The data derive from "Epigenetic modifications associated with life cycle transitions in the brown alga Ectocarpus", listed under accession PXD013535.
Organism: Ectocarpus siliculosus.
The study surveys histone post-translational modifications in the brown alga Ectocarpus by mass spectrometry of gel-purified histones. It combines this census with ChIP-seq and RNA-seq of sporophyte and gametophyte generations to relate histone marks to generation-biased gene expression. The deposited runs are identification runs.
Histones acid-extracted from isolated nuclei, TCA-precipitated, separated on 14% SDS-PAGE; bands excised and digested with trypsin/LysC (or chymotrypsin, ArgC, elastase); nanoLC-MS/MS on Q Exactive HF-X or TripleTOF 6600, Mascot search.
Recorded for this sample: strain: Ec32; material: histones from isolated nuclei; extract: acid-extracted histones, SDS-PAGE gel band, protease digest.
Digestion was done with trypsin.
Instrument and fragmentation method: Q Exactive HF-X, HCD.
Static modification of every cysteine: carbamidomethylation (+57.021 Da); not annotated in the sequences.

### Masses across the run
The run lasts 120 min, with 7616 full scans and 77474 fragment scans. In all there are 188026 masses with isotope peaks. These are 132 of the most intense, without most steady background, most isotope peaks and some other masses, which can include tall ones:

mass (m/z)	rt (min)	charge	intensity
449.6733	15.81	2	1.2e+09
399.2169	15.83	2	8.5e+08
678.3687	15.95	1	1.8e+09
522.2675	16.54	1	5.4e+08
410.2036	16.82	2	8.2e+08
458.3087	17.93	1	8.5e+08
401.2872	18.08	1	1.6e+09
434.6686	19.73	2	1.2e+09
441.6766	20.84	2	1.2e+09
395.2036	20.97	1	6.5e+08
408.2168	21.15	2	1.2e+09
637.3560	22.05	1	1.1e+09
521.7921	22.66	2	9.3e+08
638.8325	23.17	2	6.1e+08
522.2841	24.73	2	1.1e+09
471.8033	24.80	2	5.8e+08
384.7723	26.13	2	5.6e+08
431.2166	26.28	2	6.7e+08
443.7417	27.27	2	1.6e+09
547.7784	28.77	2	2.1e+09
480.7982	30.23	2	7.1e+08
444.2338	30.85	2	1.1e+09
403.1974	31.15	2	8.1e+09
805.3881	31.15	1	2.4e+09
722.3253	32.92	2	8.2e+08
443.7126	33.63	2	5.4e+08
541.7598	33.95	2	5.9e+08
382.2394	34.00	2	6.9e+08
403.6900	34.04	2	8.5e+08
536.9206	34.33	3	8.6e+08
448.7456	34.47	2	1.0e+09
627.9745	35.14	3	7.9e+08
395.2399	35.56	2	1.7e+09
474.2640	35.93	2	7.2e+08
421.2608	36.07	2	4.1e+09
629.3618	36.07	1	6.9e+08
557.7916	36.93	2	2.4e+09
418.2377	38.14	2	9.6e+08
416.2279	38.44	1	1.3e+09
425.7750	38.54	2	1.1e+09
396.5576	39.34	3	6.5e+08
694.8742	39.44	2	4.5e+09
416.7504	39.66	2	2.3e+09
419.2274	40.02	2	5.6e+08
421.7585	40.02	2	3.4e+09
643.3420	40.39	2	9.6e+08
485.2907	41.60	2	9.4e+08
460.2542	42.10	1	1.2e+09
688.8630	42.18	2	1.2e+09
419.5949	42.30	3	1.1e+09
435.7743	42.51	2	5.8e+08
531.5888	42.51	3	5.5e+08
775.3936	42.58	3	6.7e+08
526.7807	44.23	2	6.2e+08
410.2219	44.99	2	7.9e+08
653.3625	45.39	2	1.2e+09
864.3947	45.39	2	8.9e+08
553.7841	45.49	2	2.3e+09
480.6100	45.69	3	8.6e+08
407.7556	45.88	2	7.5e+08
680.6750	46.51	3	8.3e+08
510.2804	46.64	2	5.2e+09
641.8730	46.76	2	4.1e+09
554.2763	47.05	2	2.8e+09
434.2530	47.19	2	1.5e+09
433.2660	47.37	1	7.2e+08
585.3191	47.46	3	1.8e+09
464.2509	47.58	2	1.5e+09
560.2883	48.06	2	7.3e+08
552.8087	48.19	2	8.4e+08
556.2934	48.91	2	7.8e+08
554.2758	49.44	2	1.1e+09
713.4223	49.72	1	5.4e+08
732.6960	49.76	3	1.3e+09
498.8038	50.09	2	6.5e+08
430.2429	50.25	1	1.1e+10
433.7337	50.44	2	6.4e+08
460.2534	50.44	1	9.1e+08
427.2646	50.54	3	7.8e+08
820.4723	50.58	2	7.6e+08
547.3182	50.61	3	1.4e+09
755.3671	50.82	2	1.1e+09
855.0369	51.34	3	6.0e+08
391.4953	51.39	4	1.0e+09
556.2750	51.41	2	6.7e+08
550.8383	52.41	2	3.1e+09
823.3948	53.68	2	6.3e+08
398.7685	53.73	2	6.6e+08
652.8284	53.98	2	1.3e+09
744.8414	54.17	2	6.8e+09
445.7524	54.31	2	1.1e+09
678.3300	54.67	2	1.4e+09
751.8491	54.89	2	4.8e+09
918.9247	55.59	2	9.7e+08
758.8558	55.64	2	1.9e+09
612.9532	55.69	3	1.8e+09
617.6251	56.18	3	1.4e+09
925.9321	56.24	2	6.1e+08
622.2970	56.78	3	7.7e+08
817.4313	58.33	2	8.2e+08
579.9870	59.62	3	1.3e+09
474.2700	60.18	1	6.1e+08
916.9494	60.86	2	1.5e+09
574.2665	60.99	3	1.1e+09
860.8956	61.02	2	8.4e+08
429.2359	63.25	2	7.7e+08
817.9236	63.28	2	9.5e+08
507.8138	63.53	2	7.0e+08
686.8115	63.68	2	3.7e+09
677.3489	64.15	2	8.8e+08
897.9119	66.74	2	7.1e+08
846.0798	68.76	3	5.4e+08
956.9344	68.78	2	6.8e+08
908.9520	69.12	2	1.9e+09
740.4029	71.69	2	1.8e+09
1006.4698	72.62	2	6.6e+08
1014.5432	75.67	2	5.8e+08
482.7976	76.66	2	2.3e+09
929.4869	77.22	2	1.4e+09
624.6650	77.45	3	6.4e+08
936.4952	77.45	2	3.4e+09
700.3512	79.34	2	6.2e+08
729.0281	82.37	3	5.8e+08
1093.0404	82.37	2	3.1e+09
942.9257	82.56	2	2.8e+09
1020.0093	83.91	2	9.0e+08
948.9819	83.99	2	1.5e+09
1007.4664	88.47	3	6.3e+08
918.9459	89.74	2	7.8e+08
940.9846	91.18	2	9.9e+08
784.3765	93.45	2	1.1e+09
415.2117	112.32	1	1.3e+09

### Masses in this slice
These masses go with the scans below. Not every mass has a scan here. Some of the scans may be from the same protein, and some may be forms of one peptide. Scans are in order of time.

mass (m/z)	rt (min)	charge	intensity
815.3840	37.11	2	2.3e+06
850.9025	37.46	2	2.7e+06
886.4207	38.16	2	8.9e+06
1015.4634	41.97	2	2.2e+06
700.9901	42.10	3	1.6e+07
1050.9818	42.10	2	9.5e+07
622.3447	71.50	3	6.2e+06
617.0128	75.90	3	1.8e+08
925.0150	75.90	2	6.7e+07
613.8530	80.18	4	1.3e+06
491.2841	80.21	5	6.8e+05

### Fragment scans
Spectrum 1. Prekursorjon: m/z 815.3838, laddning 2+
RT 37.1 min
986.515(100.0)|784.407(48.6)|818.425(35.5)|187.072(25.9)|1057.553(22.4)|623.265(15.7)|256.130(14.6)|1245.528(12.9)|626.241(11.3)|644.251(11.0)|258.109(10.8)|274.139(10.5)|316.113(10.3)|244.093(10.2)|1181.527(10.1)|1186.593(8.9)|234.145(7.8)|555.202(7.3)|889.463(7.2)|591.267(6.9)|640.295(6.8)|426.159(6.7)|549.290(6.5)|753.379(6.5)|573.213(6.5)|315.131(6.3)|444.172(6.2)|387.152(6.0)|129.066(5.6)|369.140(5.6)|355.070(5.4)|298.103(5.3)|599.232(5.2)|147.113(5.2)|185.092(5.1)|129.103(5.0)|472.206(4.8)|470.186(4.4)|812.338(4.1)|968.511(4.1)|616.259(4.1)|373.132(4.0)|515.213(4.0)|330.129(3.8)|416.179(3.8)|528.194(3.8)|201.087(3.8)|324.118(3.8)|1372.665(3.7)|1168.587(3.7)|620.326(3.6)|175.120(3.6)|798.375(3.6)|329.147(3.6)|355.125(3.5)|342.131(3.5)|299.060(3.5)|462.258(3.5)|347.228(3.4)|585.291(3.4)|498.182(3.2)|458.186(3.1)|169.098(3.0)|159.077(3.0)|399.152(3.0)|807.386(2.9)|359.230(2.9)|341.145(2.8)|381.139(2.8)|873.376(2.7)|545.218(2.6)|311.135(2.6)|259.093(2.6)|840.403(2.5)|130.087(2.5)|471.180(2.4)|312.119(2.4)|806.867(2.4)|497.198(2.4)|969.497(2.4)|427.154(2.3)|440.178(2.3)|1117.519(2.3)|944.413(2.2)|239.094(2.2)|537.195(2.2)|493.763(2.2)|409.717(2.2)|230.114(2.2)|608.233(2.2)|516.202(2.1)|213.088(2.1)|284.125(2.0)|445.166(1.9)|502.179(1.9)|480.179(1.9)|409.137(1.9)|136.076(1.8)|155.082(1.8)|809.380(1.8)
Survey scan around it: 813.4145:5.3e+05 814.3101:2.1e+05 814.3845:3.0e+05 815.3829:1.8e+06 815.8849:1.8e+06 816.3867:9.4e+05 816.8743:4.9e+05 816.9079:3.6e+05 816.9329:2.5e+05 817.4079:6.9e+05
Top candidate: AGEGEEAPAPTASDISK
ID confidence: very strong, 99%
From: Beta-hydroxyacyl-ACP dehydratase (Esi_0309_0028, D7FWP0)
Explained peaks:
m/z 147.11: y1+
m/z 234.15: y2+
m/z 347.23: y3+
m/z 462.26: y4+
m/z 549.29: y5+
m/z 620.33: y6+
m/z 818.43: y8+
m/z 409.72: y8++
m/z 889.46: y9+
m/z 986.52: y10+
m/z 493.76: y10++
m/z 1057.55: y11+
m/z 1186.59: y12+
m/z 1372.67: y14+
m/z 129.07: b2+
m/z 258.11: b3+
m/z 315.13: b4+
m/z 444.17: b5+
m/z 573.21: b6+
m/z 644.25: b7+
m/z 812.34: b9+
m/z 129.10: y1-H2O+
m/z 130.09: y1-NH3+
m/z 968.51: y10-H2O+
m/z 969.50: y10-NH3+
m/z 1168.59: y12-H2O+
m/z 585.29: y12-NH3++
m/z 426.16: b5-H2O+
m/z 555.20: b6-H2O+
m/z 626.24: b7-H2O+
m/z 230.11: a3+
m/z 416.18: a5+
m/z 545.22: a6+
m/z 616.26: a7+
m/z 806.87: prec-NH3++
m/z 159.08: int. AS
m/z 169.10: int. AP
m/z 187.07: int. GE
m/z 201.09: int. EA
m/z 244.09: int. GEG
m/z 259.09: int. EE
m/z 298.10: int. EGE-H2O
m/z 312.12: int. EEA-H2O
m/z 316.11: int. EGE
m/z 330.13: int. EEA
m/z 373.13: int. GEGE
m/z 387.15: int. GEEA
m/z 472.21: int. PTASD

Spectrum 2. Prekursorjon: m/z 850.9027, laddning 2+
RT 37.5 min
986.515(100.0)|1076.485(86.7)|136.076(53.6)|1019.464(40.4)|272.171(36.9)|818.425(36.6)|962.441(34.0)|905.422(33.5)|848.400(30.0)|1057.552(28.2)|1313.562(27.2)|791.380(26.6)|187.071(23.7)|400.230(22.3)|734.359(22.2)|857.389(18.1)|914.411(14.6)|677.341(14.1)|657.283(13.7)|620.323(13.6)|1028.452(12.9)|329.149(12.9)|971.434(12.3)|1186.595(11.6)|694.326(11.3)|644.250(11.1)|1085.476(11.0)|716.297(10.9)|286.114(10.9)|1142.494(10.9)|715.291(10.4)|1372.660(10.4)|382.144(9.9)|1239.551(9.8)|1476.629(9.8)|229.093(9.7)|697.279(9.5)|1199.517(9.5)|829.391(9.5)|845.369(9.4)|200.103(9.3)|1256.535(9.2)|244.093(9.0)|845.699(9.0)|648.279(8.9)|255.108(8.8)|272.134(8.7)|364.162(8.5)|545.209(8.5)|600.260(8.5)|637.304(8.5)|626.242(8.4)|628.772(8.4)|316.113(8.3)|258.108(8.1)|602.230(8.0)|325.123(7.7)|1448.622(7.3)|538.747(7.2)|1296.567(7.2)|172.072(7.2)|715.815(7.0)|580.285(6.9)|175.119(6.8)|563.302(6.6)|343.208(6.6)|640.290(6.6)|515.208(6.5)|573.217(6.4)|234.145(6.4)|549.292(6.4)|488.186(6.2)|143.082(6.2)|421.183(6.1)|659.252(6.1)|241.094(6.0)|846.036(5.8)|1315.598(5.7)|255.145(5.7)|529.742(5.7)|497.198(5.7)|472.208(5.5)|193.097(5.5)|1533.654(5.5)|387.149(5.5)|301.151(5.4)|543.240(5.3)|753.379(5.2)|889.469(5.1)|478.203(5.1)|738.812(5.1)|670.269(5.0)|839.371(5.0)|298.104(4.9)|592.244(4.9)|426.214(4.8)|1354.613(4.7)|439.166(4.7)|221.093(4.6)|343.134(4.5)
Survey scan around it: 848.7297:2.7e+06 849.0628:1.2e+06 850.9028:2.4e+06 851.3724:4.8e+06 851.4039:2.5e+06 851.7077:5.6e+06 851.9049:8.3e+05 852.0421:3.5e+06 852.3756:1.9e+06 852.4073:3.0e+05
Against scan 1, this peptide measures about 71.04 Da heavier. Shared peaks include that scan's y5+, y6+, y8+, y9+, y10+, y11+, y12+ and y14+. Shifted by that mass: that scan's b2+ to 200.10 (b3+ here), b3+ to 329.15 (b4+ here), b5+ to 515.21 (b6+ here), b6+ to 644.25 (b7+ here), b7+ to 715.29 (b8+ here).
Top candidate: AAGEGEEAPAPTASDISK
ID confidence: very strong, 99%
From: Beta-hydroxyacyl-ACP dehydratase (Esi_0309_0028, D7FWP0)
Explained peaks:
m/z 234.15: y2+
m/z 549.29: y5+
m/z 620.32: y6+
m/z 818.43: y8+
m/z 889.47: y9+
m/z 986.52: y10+
m/z 1057.55: y11+
m/z 1186.60: y12+
m/z 1372.66: y14+
m/z 143.08: b2+
m/z 200.10: b3+
m/z 329.15: b4+
m/z 515.21: b6+
m/z 644.25: b7+
m/z 715.29: b8+
m/z 1239.55: b14+
m/z 497.20: b6-H2O+
m/z 626.24: b7-H2O+
m/z 697.28: b8-H2O+
m/z 301.15: a4+
m/z 244.09: int. GEG
m/z 258.11: int. AGE
m/z 298.10: int. EGE-H2O
m/z 316.11: int. EGE
m/z 387.15: int. GEEA

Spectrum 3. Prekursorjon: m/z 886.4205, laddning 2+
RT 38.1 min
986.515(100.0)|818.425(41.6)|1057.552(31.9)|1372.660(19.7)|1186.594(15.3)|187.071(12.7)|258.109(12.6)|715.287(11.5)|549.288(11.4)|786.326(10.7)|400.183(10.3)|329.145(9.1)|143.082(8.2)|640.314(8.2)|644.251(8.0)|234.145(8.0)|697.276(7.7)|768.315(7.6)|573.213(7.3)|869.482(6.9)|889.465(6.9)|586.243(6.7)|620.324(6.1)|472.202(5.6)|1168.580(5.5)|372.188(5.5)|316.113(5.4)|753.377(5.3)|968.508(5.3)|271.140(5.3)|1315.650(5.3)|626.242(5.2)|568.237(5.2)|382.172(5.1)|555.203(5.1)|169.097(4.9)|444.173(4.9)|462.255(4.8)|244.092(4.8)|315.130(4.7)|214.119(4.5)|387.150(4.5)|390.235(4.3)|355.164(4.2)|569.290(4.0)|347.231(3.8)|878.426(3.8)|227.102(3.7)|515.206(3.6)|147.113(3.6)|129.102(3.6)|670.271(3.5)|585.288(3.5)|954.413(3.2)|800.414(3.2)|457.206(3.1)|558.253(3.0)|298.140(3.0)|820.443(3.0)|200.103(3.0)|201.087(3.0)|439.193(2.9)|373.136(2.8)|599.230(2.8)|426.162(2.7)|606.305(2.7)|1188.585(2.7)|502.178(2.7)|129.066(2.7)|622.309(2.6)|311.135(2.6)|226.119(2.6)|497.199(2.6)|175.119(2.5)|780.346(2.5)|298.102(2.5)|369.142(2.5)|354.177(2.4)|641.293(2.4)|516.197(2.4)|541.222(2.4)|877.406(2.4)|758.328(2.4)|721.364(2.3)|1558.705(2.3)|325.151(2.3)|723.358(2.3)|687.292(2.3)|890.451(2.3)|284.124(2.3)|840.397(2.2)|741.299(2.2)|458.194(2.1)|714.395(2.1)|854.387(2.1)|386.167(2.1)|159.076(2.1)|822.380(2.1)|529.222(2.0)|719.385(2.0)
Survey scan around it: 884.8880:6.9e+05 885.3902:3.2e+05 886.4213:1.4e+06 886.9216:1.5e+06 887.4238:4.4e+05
Against scan 2, the neutral mass is about 71.04 Da heavier. Recurring here: that scan's y5+, y6+, y8+, y9+, y10+, y11+, y12+ and y14+. Moved by the same mass: that scan's b3+ to 271.14 (b4+ here), b4+ to 400.18 (b5+ here), b6+ to 586.24 (b7+ here), b7+ to 715.29 (b8+ here), b8+ to 786.33 (b9+ here).
Top candidate: AAAGEGEEAPAPTASDISK
ID confidence: very strong, 99%
From: Beta-hydroxyacyl-ACP dehydratase (Esi_0309_0028, D7FWP0)
Explained peaks:
m/z 147.11: y1+
m/z 234.15: y2+
m/z 347.23: y3+
m/z 462.26: y4+
m/z 549.29: y5+
m/z 620.32: y6+
m/z 818.43: y8+
m/z 889.47: y9+
m/z 986.52: y10+
m/z 1057.55: y11+
m/z 1186.59: y12+
m/z 1372.66: y14+
m/z 143.08: b2+
m/z 214.12: b3+
m/z 271.14: b4+
m/z 400.18: b5+
m/z 457.21: b6+
m/z 586.24: b7+
m/z 715.29: b8+
m/z 786.33: b9+
m/z 954.41: b11+
m/z 129.10: y1-H2O+
m/z 800.41: y8-H2O+
m/z 968.51: y10-H2O+
m/z 1168.58: y12-H2O+
m/z 585.29: y12-NH3++
m/z 382.17: b5-H2O+
m/z 439.19: b6-H2O+
m/z 568.24: b7-H2O+
m/z 697.28: b8-H2O+
m/z 768.32: b9-H2O+
m/z 372.19: a5+
m/z 558.25: a7+
m/z 687.29: a8+
m/z 758.33: a9+
m/z 129.07: int. AG
m/z 159.08: int. AS
m/z 169.10: int. AP
m/z 187.07: int. GE
m/z 200.10: int. AAG
m/z 201.09: int. EA
m/z 244.09: int. GEG
m/z 258.11: int. AGE
m/z 298.10: int. EGE-H2O
m/z 298.14: int. EAP
m/z 315.13: int. AGEG
m/z 316.11: int. EGE
m/z 329.15: int. AAGE
m/z 373.14: int. GEGE
m/z 387.15: int. GEEA
m/z 472.20: int. PTASD

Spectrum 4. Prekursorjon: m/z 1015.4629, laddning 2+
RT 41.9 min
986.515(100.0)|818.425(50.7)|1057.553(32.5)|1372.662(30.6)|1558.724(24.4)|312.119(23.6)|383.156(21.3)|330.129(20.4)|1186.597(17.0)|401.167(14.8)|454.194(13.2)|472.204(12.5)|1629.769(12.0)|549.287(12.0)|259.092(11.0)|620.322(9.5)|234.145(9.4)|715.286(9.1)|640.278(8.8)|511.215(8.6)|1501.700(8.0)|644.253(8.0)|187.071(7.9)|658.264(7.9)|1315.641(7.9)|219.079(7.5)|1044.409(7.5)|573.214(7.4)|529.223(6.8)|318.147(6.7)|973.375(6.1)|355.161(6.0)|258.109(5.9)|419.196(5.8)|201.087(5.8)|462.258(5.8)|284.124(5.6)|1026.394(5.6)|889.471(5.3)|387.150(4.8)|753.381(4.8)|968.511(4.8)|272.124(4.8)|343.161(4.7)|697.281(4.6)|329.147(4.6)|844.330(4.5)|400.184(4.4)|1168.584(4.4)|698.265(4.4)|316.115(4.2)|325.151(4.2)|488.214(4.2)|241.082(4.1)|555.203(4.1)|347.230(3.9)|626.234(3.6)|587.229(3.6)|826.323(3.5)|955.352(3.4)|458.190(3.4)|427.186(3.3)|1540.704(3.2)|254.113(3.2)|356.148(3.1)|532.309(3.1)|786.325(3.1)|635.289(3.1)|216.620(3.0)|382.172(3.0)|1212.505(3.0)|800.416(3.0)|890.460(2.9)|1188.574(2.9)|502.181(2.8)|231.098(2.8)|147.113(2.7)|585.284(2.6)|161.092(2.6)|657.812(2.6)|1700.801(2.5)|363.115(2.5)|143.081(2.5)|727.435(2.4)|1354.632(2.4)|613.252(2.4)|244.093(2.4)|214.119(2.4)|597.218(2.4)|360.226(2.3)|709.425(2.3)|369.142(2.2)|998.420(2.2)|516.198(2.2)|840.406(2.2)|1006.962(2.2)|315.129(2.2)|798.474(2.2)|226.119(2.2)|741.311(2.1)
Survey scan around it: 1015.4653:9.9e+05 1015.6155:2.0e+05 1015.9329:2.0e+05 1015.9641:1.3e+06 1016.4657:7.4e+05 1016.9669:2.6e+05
Against scan 3, this peptide measures about 258.08 Da heavier. Recurring here: that scan's y5+, y6+, y8+, y9+, y10+, y11+, y12+ and y14+. Moved by the same mass: scan 3's b2+ to 401.17 (b4+ here), b3+ to 472.20 (b5+ here), b4+ to 529.22 (b6+ here), b5+ to 658.26 (b7+ here), b6+ to 715.29 (b8+ here).
Top candidate: EEAAAGEGEEAPAPTASDISK
ID confidence: very strong, 99%
From: Beta-hydroxyacyl-ACP dehydratase (Esi_0309_0028, D7FWP0)
Explained peaks:
m/z 147.11: y1+
m/z 234.15: y2+
m/z 347.23: y3+
m/z 462.26: y4+
m/z 549.29: y5+
m/z 620.32: y6+
m/z 818.43: y8+
m/z 889.47: y9+
m/z 986.52: y10+
m/z 1057.55: y11+
m/z 1186.60: y12+
m/z 1315.64: y13+
m/z 1372.66: y14+
m/z 1501.70: y15+
m/z 1558.72: y16+
m/z 1629.77: y17+
m/z 1700.80: y18+
m/z 259.09: b2+
m/z 330.13: b3+
m/z 401.17: b4+
m/z 472.20: b5+
m/z 529.22: b6+
m/z 658.26: b7+
m/z 715.29: b8+
m/z 844.33: b9+
m/z 973.38: b10+
m/z 1044.41: b11+
m/z 1212.51: b13+
m/z 800.42: y8-H2O+
m/z 968.51: y10-H2O+
m/z 1168.58: y12-H2O+
m/z 585.28: y12-NH3++
m/z 1354.63: y14-H2O+
m/z 1540.70: y16-H2O+
m/z 241.08: b2-H2O+
m/z 312.12: b3-H2O+
m/z 383.16: b4-H2O+
m/z 454.19: b5-H2O+
m/z 511.22: b6-H2O+
m/z 697.28: b8-H2O+
m/z 826.32: b9-H2O+
m/z 955.35: b10-H2O+
m/z 1026.39: b11-H2O+
m/z 231.10: a2+
m/z 1006.96: prec-NH3++
m/z 143.08: int. AA
m/z 187.07: int. GE
m/z 201.09: int. EA
m/z 214.12: int. AAA
m/z 244.09: int. GEG
m/z 254.11: int. EAA-H2O
m/z 258.11: int. AGE
m/z 272.12: int. EAA
m/z 315.13: int. AGEG
m/z 316.12: int. EGE
m/z 329.15: int. AAGE
m/z 343.16: int. EAAA
m/z 387.15: int. GEEA

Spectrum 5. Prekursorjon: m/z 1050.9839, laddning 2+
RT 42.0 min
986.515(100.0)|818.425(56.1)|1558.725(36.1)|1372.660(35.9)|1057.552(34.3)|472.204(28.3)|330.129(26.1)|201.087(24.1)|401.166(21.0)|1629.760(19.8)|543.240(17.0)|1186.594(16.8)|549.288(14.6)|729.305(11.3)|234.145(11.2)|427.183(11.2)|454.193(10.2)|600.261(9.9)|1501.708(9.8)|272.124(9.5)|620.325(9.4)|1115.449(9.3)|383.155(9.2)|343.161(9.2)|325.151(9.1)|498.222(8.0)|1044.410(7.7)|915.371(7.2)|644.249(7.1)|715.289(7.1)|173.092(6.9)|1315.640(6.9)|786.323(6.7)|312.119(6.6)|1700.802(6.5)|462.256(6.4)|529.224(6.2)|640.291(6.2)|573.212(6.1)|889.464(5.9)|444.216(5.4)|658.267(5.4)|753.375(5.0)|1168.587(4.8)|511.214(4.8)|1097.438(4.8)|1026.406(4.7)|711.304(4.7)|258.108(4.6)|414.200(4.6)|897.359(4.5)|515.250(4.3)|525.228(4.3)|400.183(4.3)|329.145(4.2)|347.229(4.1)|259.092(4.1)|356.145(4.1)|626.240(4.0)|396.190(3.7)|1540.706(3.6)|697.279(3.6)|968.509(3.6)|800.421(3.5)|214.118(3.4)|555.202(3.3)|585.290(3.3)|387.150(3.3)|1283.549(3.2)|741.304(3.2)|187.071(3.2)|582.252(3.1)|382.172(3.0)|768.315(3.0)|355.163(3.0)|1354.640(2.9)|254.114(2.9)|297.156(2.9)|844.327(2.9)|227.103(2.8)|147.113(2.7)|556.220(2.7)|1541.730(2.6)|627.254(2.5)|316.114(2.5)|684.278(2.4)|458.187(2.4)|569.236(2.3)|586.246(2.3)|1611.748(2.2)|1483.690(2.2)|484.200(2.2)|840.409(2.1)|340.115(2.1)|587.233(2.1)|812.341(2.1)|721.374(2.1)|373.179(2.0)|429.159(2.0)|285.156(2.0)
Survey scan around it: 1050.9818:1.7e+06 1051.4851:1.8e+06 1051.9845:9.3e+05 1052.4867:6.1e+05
Relative to scan 4, the neutral mass is about 71.04 Da heavier. Recurring here: that scan's y11+, y12+, y13+, y14+, y15+, y16+, y17+ and y18+. Shifted by that mass: that scan's b2+ to 330.13 (b3+ here), b3+ to 401.17 (b4+ here), b4+ to 472.20 (b5+ here), b5+ to 543.24 (b6+ here), b6+ to 600.26 (b7+ here).
Top candidate: AEEAAAGEGEEAPAPTASDISK
ID confidence: very strong, 99%
From: Beta-hydroxyacyl-ACP dehydratase (Esi_0309_0028, D7FWP0)
Explained peaks:
m/z 147.11: y1+
m/z 234.15: y2+
m/z 347.23: y3+
m/z 462.26: y4+
m/z 549.29: y5+
m/z 620.33: y6+
m/z 721.37: y7+
m/z 818.43: y8+
m/z 889.46: y9+
m/z 986.52: y10+
m/z 1057.55: y11+
m/z 1186.59: y12+
m/z 1315.64: y13+
m/z 1372.66: y14+
m/z 1501.71: y15+
m/z 1558.73: y16+
m/z 1629.76: y17+
m/z 1700.80: y18+
m/z 201.09: b2+
m/z 330.13: b3+
m/z 401.17: b4+
m/z 472.20: b5+
m/z 543.24: b6+
m/z 600.26: b7+
m/z 729.31: b8+
m/z 786.32: b9+
m/z 915.37: b10+
m/z 1044.41: b11+
m/z 1115.45: b12+
m/z 1283.55: b14+
m/z 800.42: y8-H2O+
m/z 968.51: y10-H2O+
m/z 1168.59: y12-H2O+
m/z 585.29: y12-NH3++
m/z 1354.64: y14-H2O+
m/z 1483.69: y15-H2O+
m/z 1540.71: y16-H2O+
m/z 1611.75: y17-H2O+
m/z 312.12: b3-H2O+
m/z 383.16: b4-H2O+
m/z 454.19: b5-H2O+
m/z 525.23: b6-H2O+
m/z 582.25: b7-H2O+
m/z 768.32: b9-H2O+
m/z 897.36: b10-H2O+
m/z 1026.41: b11-H2O+
m/z 1097.44: b12-H2O+
m/z 173.09: a2+
m/z 187.07: int. GE
m/z 214.12: int. AAA
m/z 254.11: int. EAA-H2O
m/z 258.11: int. AGE
m/z 259.09: int. EE
m/z 272.12: int. EAA
m/z 316.11: int. EGE
m/z 329.15: int. AAGE
m/z 343.16: int. EAAA
m/z 387.15: int. GEEA
m/z 427.18: int. EEAP

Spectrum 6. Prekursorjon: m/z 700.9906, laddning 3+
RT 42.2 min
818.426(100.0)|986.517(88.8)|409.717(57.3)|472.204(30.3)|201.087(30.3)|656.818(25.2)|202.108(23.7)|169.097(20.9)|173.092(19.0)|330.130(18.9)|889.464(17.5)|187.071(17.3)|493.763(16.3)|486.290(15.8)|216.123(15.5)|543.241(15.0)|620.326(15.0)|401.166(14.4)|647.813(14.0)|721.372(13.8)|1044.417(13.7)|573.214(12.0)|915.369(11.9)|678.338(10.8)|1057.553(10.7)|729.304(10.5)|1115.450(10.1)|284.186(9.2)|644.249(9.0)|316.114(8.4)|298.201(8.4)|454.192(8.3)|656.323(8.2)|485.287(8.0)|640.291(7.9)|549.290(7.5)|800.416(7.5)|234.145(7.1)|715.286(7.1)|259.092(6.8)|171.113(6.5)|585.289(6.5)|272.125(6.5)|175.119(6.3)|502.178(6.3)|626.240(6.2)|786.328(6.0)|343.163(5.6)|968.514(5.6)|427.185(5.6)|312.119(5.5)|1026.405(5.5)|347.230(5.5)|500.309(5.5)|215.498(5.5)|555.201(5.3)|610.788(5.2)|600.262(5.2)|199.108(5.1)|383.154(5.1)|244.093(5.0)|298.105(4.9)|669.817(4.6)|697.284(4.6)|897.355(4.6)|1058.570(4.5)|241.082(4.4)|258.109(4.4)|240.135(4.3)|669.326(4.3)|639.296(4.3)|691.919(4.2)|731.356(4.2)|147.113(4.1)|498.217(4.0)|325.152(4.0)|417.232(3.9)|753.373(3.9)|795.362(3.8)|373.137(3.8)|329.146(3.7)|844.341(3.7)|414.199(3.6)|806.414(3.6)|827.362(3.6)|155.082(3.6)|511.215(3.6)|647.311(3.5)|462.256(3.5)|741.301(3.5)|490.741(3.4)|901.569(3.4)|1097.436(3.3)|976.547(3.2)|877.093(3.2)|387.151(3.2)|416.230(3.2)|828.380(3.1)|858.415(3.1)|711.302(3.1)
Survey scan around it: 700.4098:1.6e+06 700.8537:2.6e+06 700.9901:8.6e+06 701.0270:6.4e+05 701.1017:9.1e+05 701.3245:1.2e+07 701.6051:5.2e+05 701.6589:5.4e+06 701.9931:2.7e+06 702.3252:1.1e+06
The same neutral mass as scan 5, in a different charge state and at about the same time. The peaks in common include scan 5's y4+, y5+, y6+, y7+, y8+, y9+, y10+ and y11+.
Top candidate: AEEAAAGEGEEAPAPTASDISK
ID confidence: very strong, 99%
From: Beta-hydroxyacyl-ACP dehydratase (Esi_0309_0028, D7FWP0)
Explained peaks:
m/z 147.11: y1+
m/z 234.15: y2+
m/z 347.23: y3+
m/z 462.26: y4+
m/z 549.29: y5+
m/z 620.33: y6+
m/z 721.37: y7+
m/z 818.43: y8+
m/z 409.72: y8++
m/z 889.46: y9+
m/z 986.52: y10+
m/z 493.76: y10++
m/z 1057.55: y11+
m/z 201.09: b2+
m/z 330.13: b3+
m/z 401.17: b4+
m/z 472.20: b5+
m/z 543.24: b6+
m/z 600.26: b7+
m/z 729.30: b8+
m/z 786.33: b9+
m/z 915.37: b10+
m/z 1044.42: b11+
m/z 1115.45: b12+
m/z 800.42: y8-H2O+
m/z 968.51: y10-H2O+
m/z 585.29: y12-NH3++
m/z 312.12: b3-H2O+
m/z 383.15: b4-H2O+
m/z 454.19: b5-H2O+
m/z 711.30: b8-H2O+
m/z 897.36: b10-H2O+
m/z 1026.41: b11-H2O+
m/z 1097.44: b12-H2O+
m/z 173.09: a2+
m/z 169.10: int. AP
m/z 171.11: int. PT-CO
m/z 187.07: int. GE
m/z 199.11: int. PT
m/z 240.14: int. APA
m/z 241.08: int. EE-H2O
m/z 244.09: int. GEG
m/z 258.11: int. AGE
m/z 259.09: int. EE
m/z 272.13: int. EAA
m/z 298.11: int. EGE-H2O
m/z 316.11: int. EGE
m/z 329.15: int. AAGE
m/z 343.16: int. EAAA
m/z 373.14: int. GEGE
m/z 387.15: int. GEEA
m/z 427.19: int. EEAP

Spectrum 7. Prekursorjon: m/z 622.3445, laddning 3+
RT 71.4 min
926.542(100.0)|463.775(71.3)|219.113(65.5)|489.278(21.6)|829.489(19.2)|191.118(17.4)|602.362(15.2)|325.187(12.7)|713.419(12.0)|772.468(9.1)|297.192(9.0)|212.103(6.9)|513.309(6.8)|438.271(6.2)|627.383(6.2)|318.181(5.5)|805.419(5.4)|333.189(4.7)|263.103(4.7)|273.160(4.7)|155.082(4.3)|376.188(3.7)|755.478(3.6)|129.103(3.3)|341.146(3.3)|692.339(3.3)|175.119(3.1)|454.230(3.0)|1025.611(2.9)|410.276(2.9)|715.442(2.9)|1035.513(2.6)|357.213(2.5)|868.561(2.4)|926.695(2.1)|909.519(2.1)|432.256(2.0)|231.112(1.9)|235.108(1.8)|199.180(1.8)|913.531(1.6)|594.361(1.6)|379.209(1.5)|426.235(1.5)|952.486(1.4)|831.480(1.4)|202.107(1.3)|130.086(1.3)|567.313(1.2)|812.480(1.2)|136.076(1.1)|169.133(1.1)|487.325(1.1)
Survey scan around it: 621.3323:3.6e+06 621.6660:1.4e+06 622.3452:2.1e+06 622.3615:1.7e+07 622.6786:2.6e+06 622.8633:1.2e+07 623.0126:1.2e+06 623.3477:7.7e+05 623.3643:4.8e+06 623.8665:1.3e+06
Top candidate: GIAHP(ox)EAIFTVPENILK
ID confidence: very weak, 35%
Not ruled out: none of these [moderate, 65%]
From: Beta-hydroxyacyl-ACP dehydratase (Esi_0309_0028, D7FWP0), if the peptide is right
Explained peaks:
m/z 487.33: y4+
m/z 713.42: y6+
m/z 357.21: y6++
m/z 812.48: y7+
m/z 913.53: y8+
m/z 379.21: b4+
m/z 692.34: b7+
m/z 805.42: b8+
m/z 952.49: b9+
m/z 129.10: y1-H2O+
m/z 130.09: y1-NH3+
m/z 1035.51: b10-H2O+

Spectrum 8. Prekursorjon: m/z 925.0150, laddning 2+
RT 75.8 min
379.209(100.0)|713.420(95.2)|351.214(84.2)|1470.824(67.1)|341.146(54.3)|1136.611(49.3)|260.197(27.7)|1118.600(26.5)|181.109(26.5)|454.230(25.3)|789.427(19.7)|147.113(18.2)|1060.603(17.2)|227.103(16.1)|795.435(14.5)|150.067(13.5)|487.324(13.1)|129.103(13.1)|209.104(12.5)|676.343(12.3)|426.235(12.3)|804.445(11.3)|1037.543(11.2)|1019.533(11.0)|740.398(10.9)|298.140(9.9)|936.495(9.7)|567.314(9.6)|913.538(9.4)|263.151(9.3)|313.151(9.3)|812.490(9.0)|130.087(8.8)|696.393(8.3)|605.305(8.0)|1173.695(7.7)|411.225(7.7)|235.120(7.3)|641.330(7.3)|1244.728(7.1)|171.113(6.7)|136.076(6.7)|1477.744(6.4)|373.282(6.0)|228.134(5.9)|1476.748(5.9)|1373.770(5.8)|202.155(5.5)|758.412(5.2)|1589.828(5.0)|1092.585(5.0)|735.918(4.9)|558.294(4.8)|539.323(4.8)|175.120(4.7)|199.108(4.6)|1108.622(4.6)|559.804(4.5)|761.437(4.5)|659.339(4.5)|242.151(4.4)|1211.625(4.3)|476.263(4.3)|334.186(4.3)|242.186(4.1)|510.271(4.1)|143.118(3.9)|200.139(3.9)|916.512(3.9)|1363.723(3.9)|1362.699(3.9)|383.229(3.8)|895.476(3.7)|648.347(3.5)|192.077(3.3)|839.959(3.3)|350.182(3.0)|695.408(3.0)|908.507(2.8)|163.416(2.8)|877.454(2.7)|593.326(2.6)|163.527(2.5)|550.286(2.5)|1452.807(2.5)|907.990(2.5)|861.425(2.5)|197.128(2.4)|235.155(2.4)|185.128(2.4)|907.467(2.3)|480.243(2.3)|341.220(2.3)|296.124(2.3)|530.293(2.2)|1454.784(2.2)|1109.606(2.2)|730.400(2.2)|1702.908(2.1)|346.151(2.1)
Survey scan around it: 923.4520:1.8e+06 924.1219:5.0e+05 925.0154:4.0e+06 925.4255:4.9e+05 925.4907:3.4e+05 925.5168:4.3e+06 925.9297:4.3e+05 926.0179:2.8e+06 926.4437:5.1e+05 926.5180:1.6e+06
Top candidate: GIAHPEAIFTVPENILK
ID confidence: very strong, 99%
From: Beta-hydroxyacyl-ACP dehydratase (Esi_0309_0028, D7FWP0)
Explained peaks:
m/z 147.11: y1+
m/z 260.20: y2+
m/z 373.28: y3+
m/z 487.32: y4+
m/z 713.42: y6+
m/z 812.49: y7+
m/z 913.54: y8+
m/z 1060.60: y9+
m/z 1173.70: y10+
m/z 1244.73: y11+
m/z 1373.77: y12+
m/z 1470.82: y13+
m/z 735.92: y13++
m/z 804.45: y14++
m/z 839.96: y15++
m/z 171.11: b2+
m/z 242.15: b3+
m/z 379.21: b4+
m/z 476.26: b5+
m/z 605.31: b6+
m/z 676.34: b7+
m/z 789.43: b8+
m/z 936.50: b9+
m/z 1037.54: b10+
m/z 1136.61: b11+
m/z 1362.70: b13+
m/z 1476.75: b14+
m/z 1589.83: b15+
m/z 1702.91: b16+
m/z 129.10: y1-H2O+
m/z 130.09: y1-NH3+
m/z 242.19: y2-H2O+
m/z 695.41: y6-H2O+
m/z 696.39: y6-NH3+
m/z 1452.81: y13-H2O+
m/z 1019.53: b10-H2O+
m/z 510.27: b10-H2O++
m/z 1118.60: b11-H2O+
m/z 559.80: b11-H2O++
m/z 143.12: a2+
m/z 351.21: a4+
m/z 648.35: a7+
m/z 761.44: a8+
m/z 908.51: a9+
m/z 1108.62: a11+
m/z 181.11: int. AH-CO
m/z 185.13: int. IA
m/z 197.13: int. VP
m/z 199.11: int. PE-CO
m/z 200.14: int. NI-CO
m/z 209.10: int. AH
m/z 227.10: int. PE
m/z 228.13: int. NI
m/z 235.12: int. HP
m/z 298.14: int. PEA
m/z 341.15: int. PEN
m/z 341.22: int. NIL
m/z 411.23: int. PEAI
m/z 454.23: int. PENI
m/z 558.29: int. PEAIF
m/z 567.31: int. PENIL
m/z 659.34: int. PEAIFT
m/z 1477.74: b14+ M+1

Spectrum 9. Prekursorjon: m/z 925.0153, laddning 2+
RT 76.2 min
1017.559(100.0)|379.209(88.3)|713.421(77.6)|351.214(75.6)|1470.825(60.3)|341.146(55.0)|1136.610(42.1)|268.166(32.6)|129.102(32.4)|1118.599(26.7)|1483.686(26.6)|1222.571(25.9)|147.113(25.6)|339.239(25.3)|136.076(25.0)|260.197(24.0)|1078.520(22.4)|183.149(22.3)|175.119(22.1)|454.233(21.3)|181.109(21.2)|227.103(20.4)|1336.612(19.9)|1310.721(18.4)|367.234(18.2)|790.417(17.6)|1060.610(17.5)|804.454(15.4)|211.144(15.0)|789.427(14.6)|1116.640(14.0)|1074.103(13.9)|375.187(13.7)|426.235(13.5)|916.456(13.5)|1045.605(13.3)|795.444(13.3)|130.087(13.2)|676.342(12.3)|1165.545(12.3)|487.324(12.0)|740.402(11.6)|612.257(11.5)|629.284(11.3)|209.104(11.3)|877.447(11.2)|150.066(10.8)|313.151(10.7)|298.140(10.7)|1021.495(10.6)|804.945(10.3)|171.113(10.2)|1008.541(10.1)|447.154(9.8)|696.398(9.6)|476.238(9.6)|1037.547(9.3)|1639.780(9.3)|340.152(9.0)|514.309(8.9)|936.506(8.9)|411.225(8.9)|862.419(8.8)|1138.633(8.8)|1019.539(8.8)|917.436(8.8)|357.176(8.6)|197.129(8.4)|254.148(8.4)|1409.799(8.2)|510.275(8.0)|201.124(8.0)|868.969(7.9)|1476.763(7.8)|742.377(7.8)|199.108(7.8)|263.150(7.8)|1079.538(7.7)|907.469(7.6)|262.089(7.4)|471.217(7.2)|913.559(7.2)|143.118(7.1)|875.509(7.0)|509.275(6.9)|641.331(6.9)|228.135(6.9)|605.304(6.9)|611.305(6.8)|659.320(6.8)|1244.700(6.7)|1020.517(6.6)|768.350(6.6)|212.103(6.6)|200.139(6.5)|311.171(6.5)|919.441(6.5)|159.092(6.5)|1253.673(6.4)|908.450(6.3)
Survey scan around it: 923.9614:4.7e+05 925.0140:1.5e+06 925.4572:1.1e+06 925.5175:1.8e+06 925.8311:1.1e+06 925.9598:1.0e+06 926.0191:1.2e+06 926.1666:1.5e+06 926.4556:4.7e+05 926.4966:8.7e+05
Same precursor as scan 8 and at about the same time. Shared peaks include scan 8's b11+, b14+, y1+, y2+, y4+, y6+, y9+ and y13+.
Top candidate: GIAHPEAIFTVPENILK
ID confidence: very strong, 99%
From: Beta-hydroxyacyl-ACP dehydratase (Esi_0309_0028, D7FWP0)
Explained peaks:
m/z 147.11: y1+
m/z 260.20: y2+
m/z 487.32: y4+
m/z 713.42: y6+
m/z 1060.61: y9+
m/z 1470.83: y13+
m/z 171.11: b2+
m/z 379.21: b4+
m/z 605.30: b6+
m/z 676.34: b7+
m/z 789.43: b8+
m/z 1037.55: b10+
m/z 1136.61: b11+
m/z 1476.76: b14+
m/z 129.10: y1-H2O+
m/z 130.09: y1-NH3+
m/z 696.40: y6-NH3+
m/z 795.44: y14-H2O++
m/z 1019.54: b10-H2O+
m/z 510.28: b10-H2O++
m/z 1118.60: b11-H2O+
m/z 143.12: a2+
m/z 351.21: a4+
m/z 298.14: int. PEA
m/z 341.15: int. PEN
m/z 357.18: int. ENI
m/z 411.23: int. PEAI
m/z 454.23: int. PENI

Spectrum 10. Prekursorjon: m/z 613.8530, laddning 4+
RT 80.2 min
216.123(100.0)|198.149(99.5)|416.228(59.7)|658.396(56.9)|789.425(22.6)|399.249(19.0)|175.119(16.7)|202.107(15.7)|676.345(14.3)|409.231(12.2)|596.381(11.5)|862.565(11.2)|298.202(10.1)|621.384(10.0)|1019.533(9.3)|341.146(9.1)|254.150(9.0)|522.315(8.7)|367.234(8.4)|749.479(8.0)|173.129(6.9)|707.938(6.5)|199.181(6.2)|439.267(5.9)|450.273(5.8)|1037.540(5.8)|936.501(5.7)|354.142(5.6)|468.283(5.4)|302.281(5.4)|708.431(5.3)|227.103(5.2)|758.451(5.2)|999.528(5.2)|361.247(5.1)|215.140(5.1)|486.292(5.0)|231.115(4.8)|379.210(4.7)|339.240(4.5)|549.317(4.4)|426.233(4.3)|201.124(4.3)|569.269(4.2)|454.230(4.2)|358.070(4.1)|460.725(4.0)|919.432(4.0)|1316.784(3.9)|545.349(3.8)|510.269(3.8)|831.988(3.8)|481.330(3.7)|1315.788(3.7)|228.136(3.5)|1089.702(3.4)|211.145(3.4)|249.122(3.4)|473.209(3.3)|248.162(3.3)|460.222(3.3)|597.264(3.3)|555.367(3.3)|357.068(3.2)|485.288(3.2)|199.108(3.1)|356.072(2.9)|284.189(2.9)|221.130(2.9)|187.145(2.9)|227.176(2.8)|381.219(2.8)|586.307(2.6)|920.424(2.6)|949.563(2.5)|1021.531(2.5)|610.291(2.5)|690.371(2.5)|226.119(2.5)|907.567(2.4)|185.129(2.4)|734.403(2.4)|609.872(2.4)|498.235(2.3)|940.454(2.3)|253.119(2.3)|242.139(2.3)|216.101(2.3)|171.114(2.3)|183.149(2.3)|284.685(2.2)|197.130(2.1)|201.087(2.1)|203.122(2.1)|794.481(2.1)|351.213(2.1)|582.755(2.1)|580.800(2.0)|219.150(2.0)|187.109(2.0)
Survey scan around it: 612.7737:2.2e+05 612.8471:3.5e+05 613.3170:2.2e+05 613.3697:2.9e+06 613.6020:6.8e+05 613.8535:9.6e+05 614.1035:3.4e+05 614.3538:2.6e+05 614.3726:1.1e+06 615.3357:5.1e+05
Top candidate: GIAHPEAIFTVPENILKVLPHR at M+1
ID confidence: very strong, 99%
From: Beta-hydroxyacyl-ACP dehydratase (Esi_0309_0028, D7FWP0)
Explained peaks:
m/z 175.12: y1+
m/z 409.23: y3+
m/z 522.32: y4+
m/z 621.38: y5+
m/z 749.48: y6+
m/z 862.57: y7+
m/z 1089.70: y9+
m/z 545.35: y9++
m/z 609.87: y10++
m/z 1315.79: y11+
m/z 658.40: y11++
m/z 439.27: y11+++
m/z 707.94: y12++
m/z 758.45: y13++
m/z 831.99: y14++
m/z 171.11: b2+
m/z 379.21: b4+
m/z 676.35: b7+
m/z 789.43: b8+
m/z 936.50: b9+
m/z 1037.54: b10+
m/z 1019.53: b10-H2O+
m/z 510.27: b10-H2O++
m/z 351.21: a4+
m/z 341.15: int. PEN
m/z 454.23: int. PENI
m/z 1316.78: y11+ M+1

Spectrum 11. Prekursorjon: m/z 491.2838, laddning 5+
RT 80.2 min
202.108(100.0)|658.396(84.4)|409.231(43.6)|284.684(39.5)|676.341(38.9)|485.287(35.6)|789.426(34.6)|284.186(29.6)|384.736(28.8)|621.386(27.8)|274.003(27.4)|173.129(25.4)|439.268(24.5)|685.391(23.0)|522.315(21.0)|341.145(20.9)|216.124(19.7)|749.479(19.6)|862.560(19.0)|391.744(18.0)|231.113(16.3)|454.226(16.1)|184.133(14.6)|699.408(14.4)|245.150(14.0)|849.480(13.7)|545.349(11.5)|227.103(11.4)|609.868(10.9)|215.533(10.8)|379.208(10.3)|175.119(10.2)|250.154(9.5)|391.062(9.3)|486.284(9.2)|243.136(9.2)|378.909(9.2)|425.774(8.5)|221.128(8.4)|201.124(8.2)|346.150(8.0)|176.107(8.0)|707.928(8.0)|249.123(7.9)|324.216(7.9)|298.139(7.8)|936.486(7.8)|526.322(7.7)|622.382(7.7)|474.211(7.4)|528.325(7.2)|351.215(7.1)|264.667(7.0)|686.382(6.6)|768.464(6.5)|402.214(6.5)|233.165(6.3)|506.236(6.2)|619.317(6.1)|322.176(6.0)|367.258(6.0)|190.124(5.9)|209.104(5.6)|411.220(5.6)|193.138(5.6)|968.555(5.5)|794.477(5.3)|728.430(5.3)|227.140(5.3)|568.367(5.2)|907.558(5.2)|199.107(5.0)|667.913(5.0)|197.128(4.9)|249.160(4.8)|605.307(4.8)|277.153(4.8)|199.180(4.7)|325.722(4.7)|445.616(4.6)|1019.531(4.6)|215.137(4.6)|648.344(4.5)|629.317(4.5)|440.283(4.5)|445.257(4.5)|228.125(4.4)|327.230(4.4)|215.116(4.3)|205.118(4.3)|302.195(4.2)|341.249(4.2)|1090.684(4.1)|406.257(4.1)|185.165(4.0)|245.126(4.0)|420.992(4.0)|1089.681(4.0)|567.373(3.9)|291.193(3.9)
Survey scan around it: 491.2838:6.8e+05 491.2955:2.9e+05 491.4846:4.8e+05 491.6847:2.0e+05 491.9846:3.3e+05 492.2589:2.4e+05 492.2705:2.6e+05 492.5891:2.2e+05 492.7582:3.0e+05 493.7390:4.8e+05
Top candidate: GIAHPEAIFTVPENILKVLPHR at M+1
ID confidence: very strong, 99%
From: Beta-hydroxyacyl-ACP dehydratase (Esi_0309_0028, D7FWP0)
Explained peaks:
m/z 175.12: y1+
m/z 409.23: y3+
m/z 205.12: y3++
m/z 522.32: y4+
m/z 621.39: y5+
m/z 749.48: y6+
m/z 862.56: y7+
m/z 1089.68: y9+
m/z 545.35: y9++
m/z 609.87: y10++
m/z 658.40: y11++
m/z 439.27: y11+++
m/z 707.93: y12++
m/z 379.21: b4+
m/z 605.31: b6+
m/z 676.34: b7+
m/z 789.43: b8+
m/z 936.49: b9+
m/z 699.41: y12-NH3++
m/z 1019.53: b10-H2O+
m/z 351.22: a4+
m/z 648.34: a7+
m/z 298.14: int. PEA
m/z 341.15: int. PEN
m/z 1090.68: y9+ M+1

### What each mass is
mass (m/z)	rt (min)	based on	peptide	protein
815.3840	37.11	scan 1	AGEGEEAPAPTASDISK	Beta-hydroxyacyl-ACP dehydratase (D7FWP0)
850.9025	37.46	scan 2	AAGEGEEAPAPTASDISK	Beta-hydroxyacyl-ACP dehydratase (D7FWP0)
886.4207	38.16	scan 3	AAAGEGEEAPAPTASDISK	Beta-hydroxyacyl-ACP dehydratase (D7FWP0)
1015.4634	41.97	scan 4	EEAAAGEGEEAPAPTASDISK	Beta-hydroxyacyl-ACP dehydratase (D7FWP0)
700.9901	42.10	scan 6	AEEAAAGEGEEAPAPTASDISK	Beta-hydroxyacyl-ACP dehydratase (D7FWP0)
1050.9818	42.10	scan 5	AEEAAAGEGEEAPAPTASDISK	Beta-hydroxyacyl-ACP dehydratase (D7FWP0)
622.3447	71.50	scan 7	GIAHP(ox)EAIFTVPENILK (only a guess)	Beta-hydroxyacyl-ACP dehydratase (D7FWP0), if the peptide is right
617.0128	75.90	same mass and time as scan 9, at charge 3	GIAHPEAIFTVPENILK	Beta-hydroxyacyl-ACP dehydratase (D7FWP0)
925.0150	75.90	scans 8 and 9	GIAHPEAIFTVPENILK	Beta-hydroxyacyl-ACP dehydratase (D7FWP0)
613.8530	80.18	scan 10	GIAHPEAIFTVPENILKVLPHR at M+1	Beta-hydroxyacyl-ACP dehydratase (D7FWP0)
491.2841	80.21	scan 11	GIAHPEAIFTVPENILKVLPHR at M+1	Beta-hydroxyacyl-ACP dehydratase (D7FWP0)

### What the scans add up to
- Scans 1, 2, 3, 4, 5, 6, 8, 9, 10 and 11: 7 peptides of Beta-hydroxyacyl-ACP dehydratase (Esi_0309_0028, D7FWP0). These scans cover residues 56-99 of its 231 residues. Scan 7 may belong here too.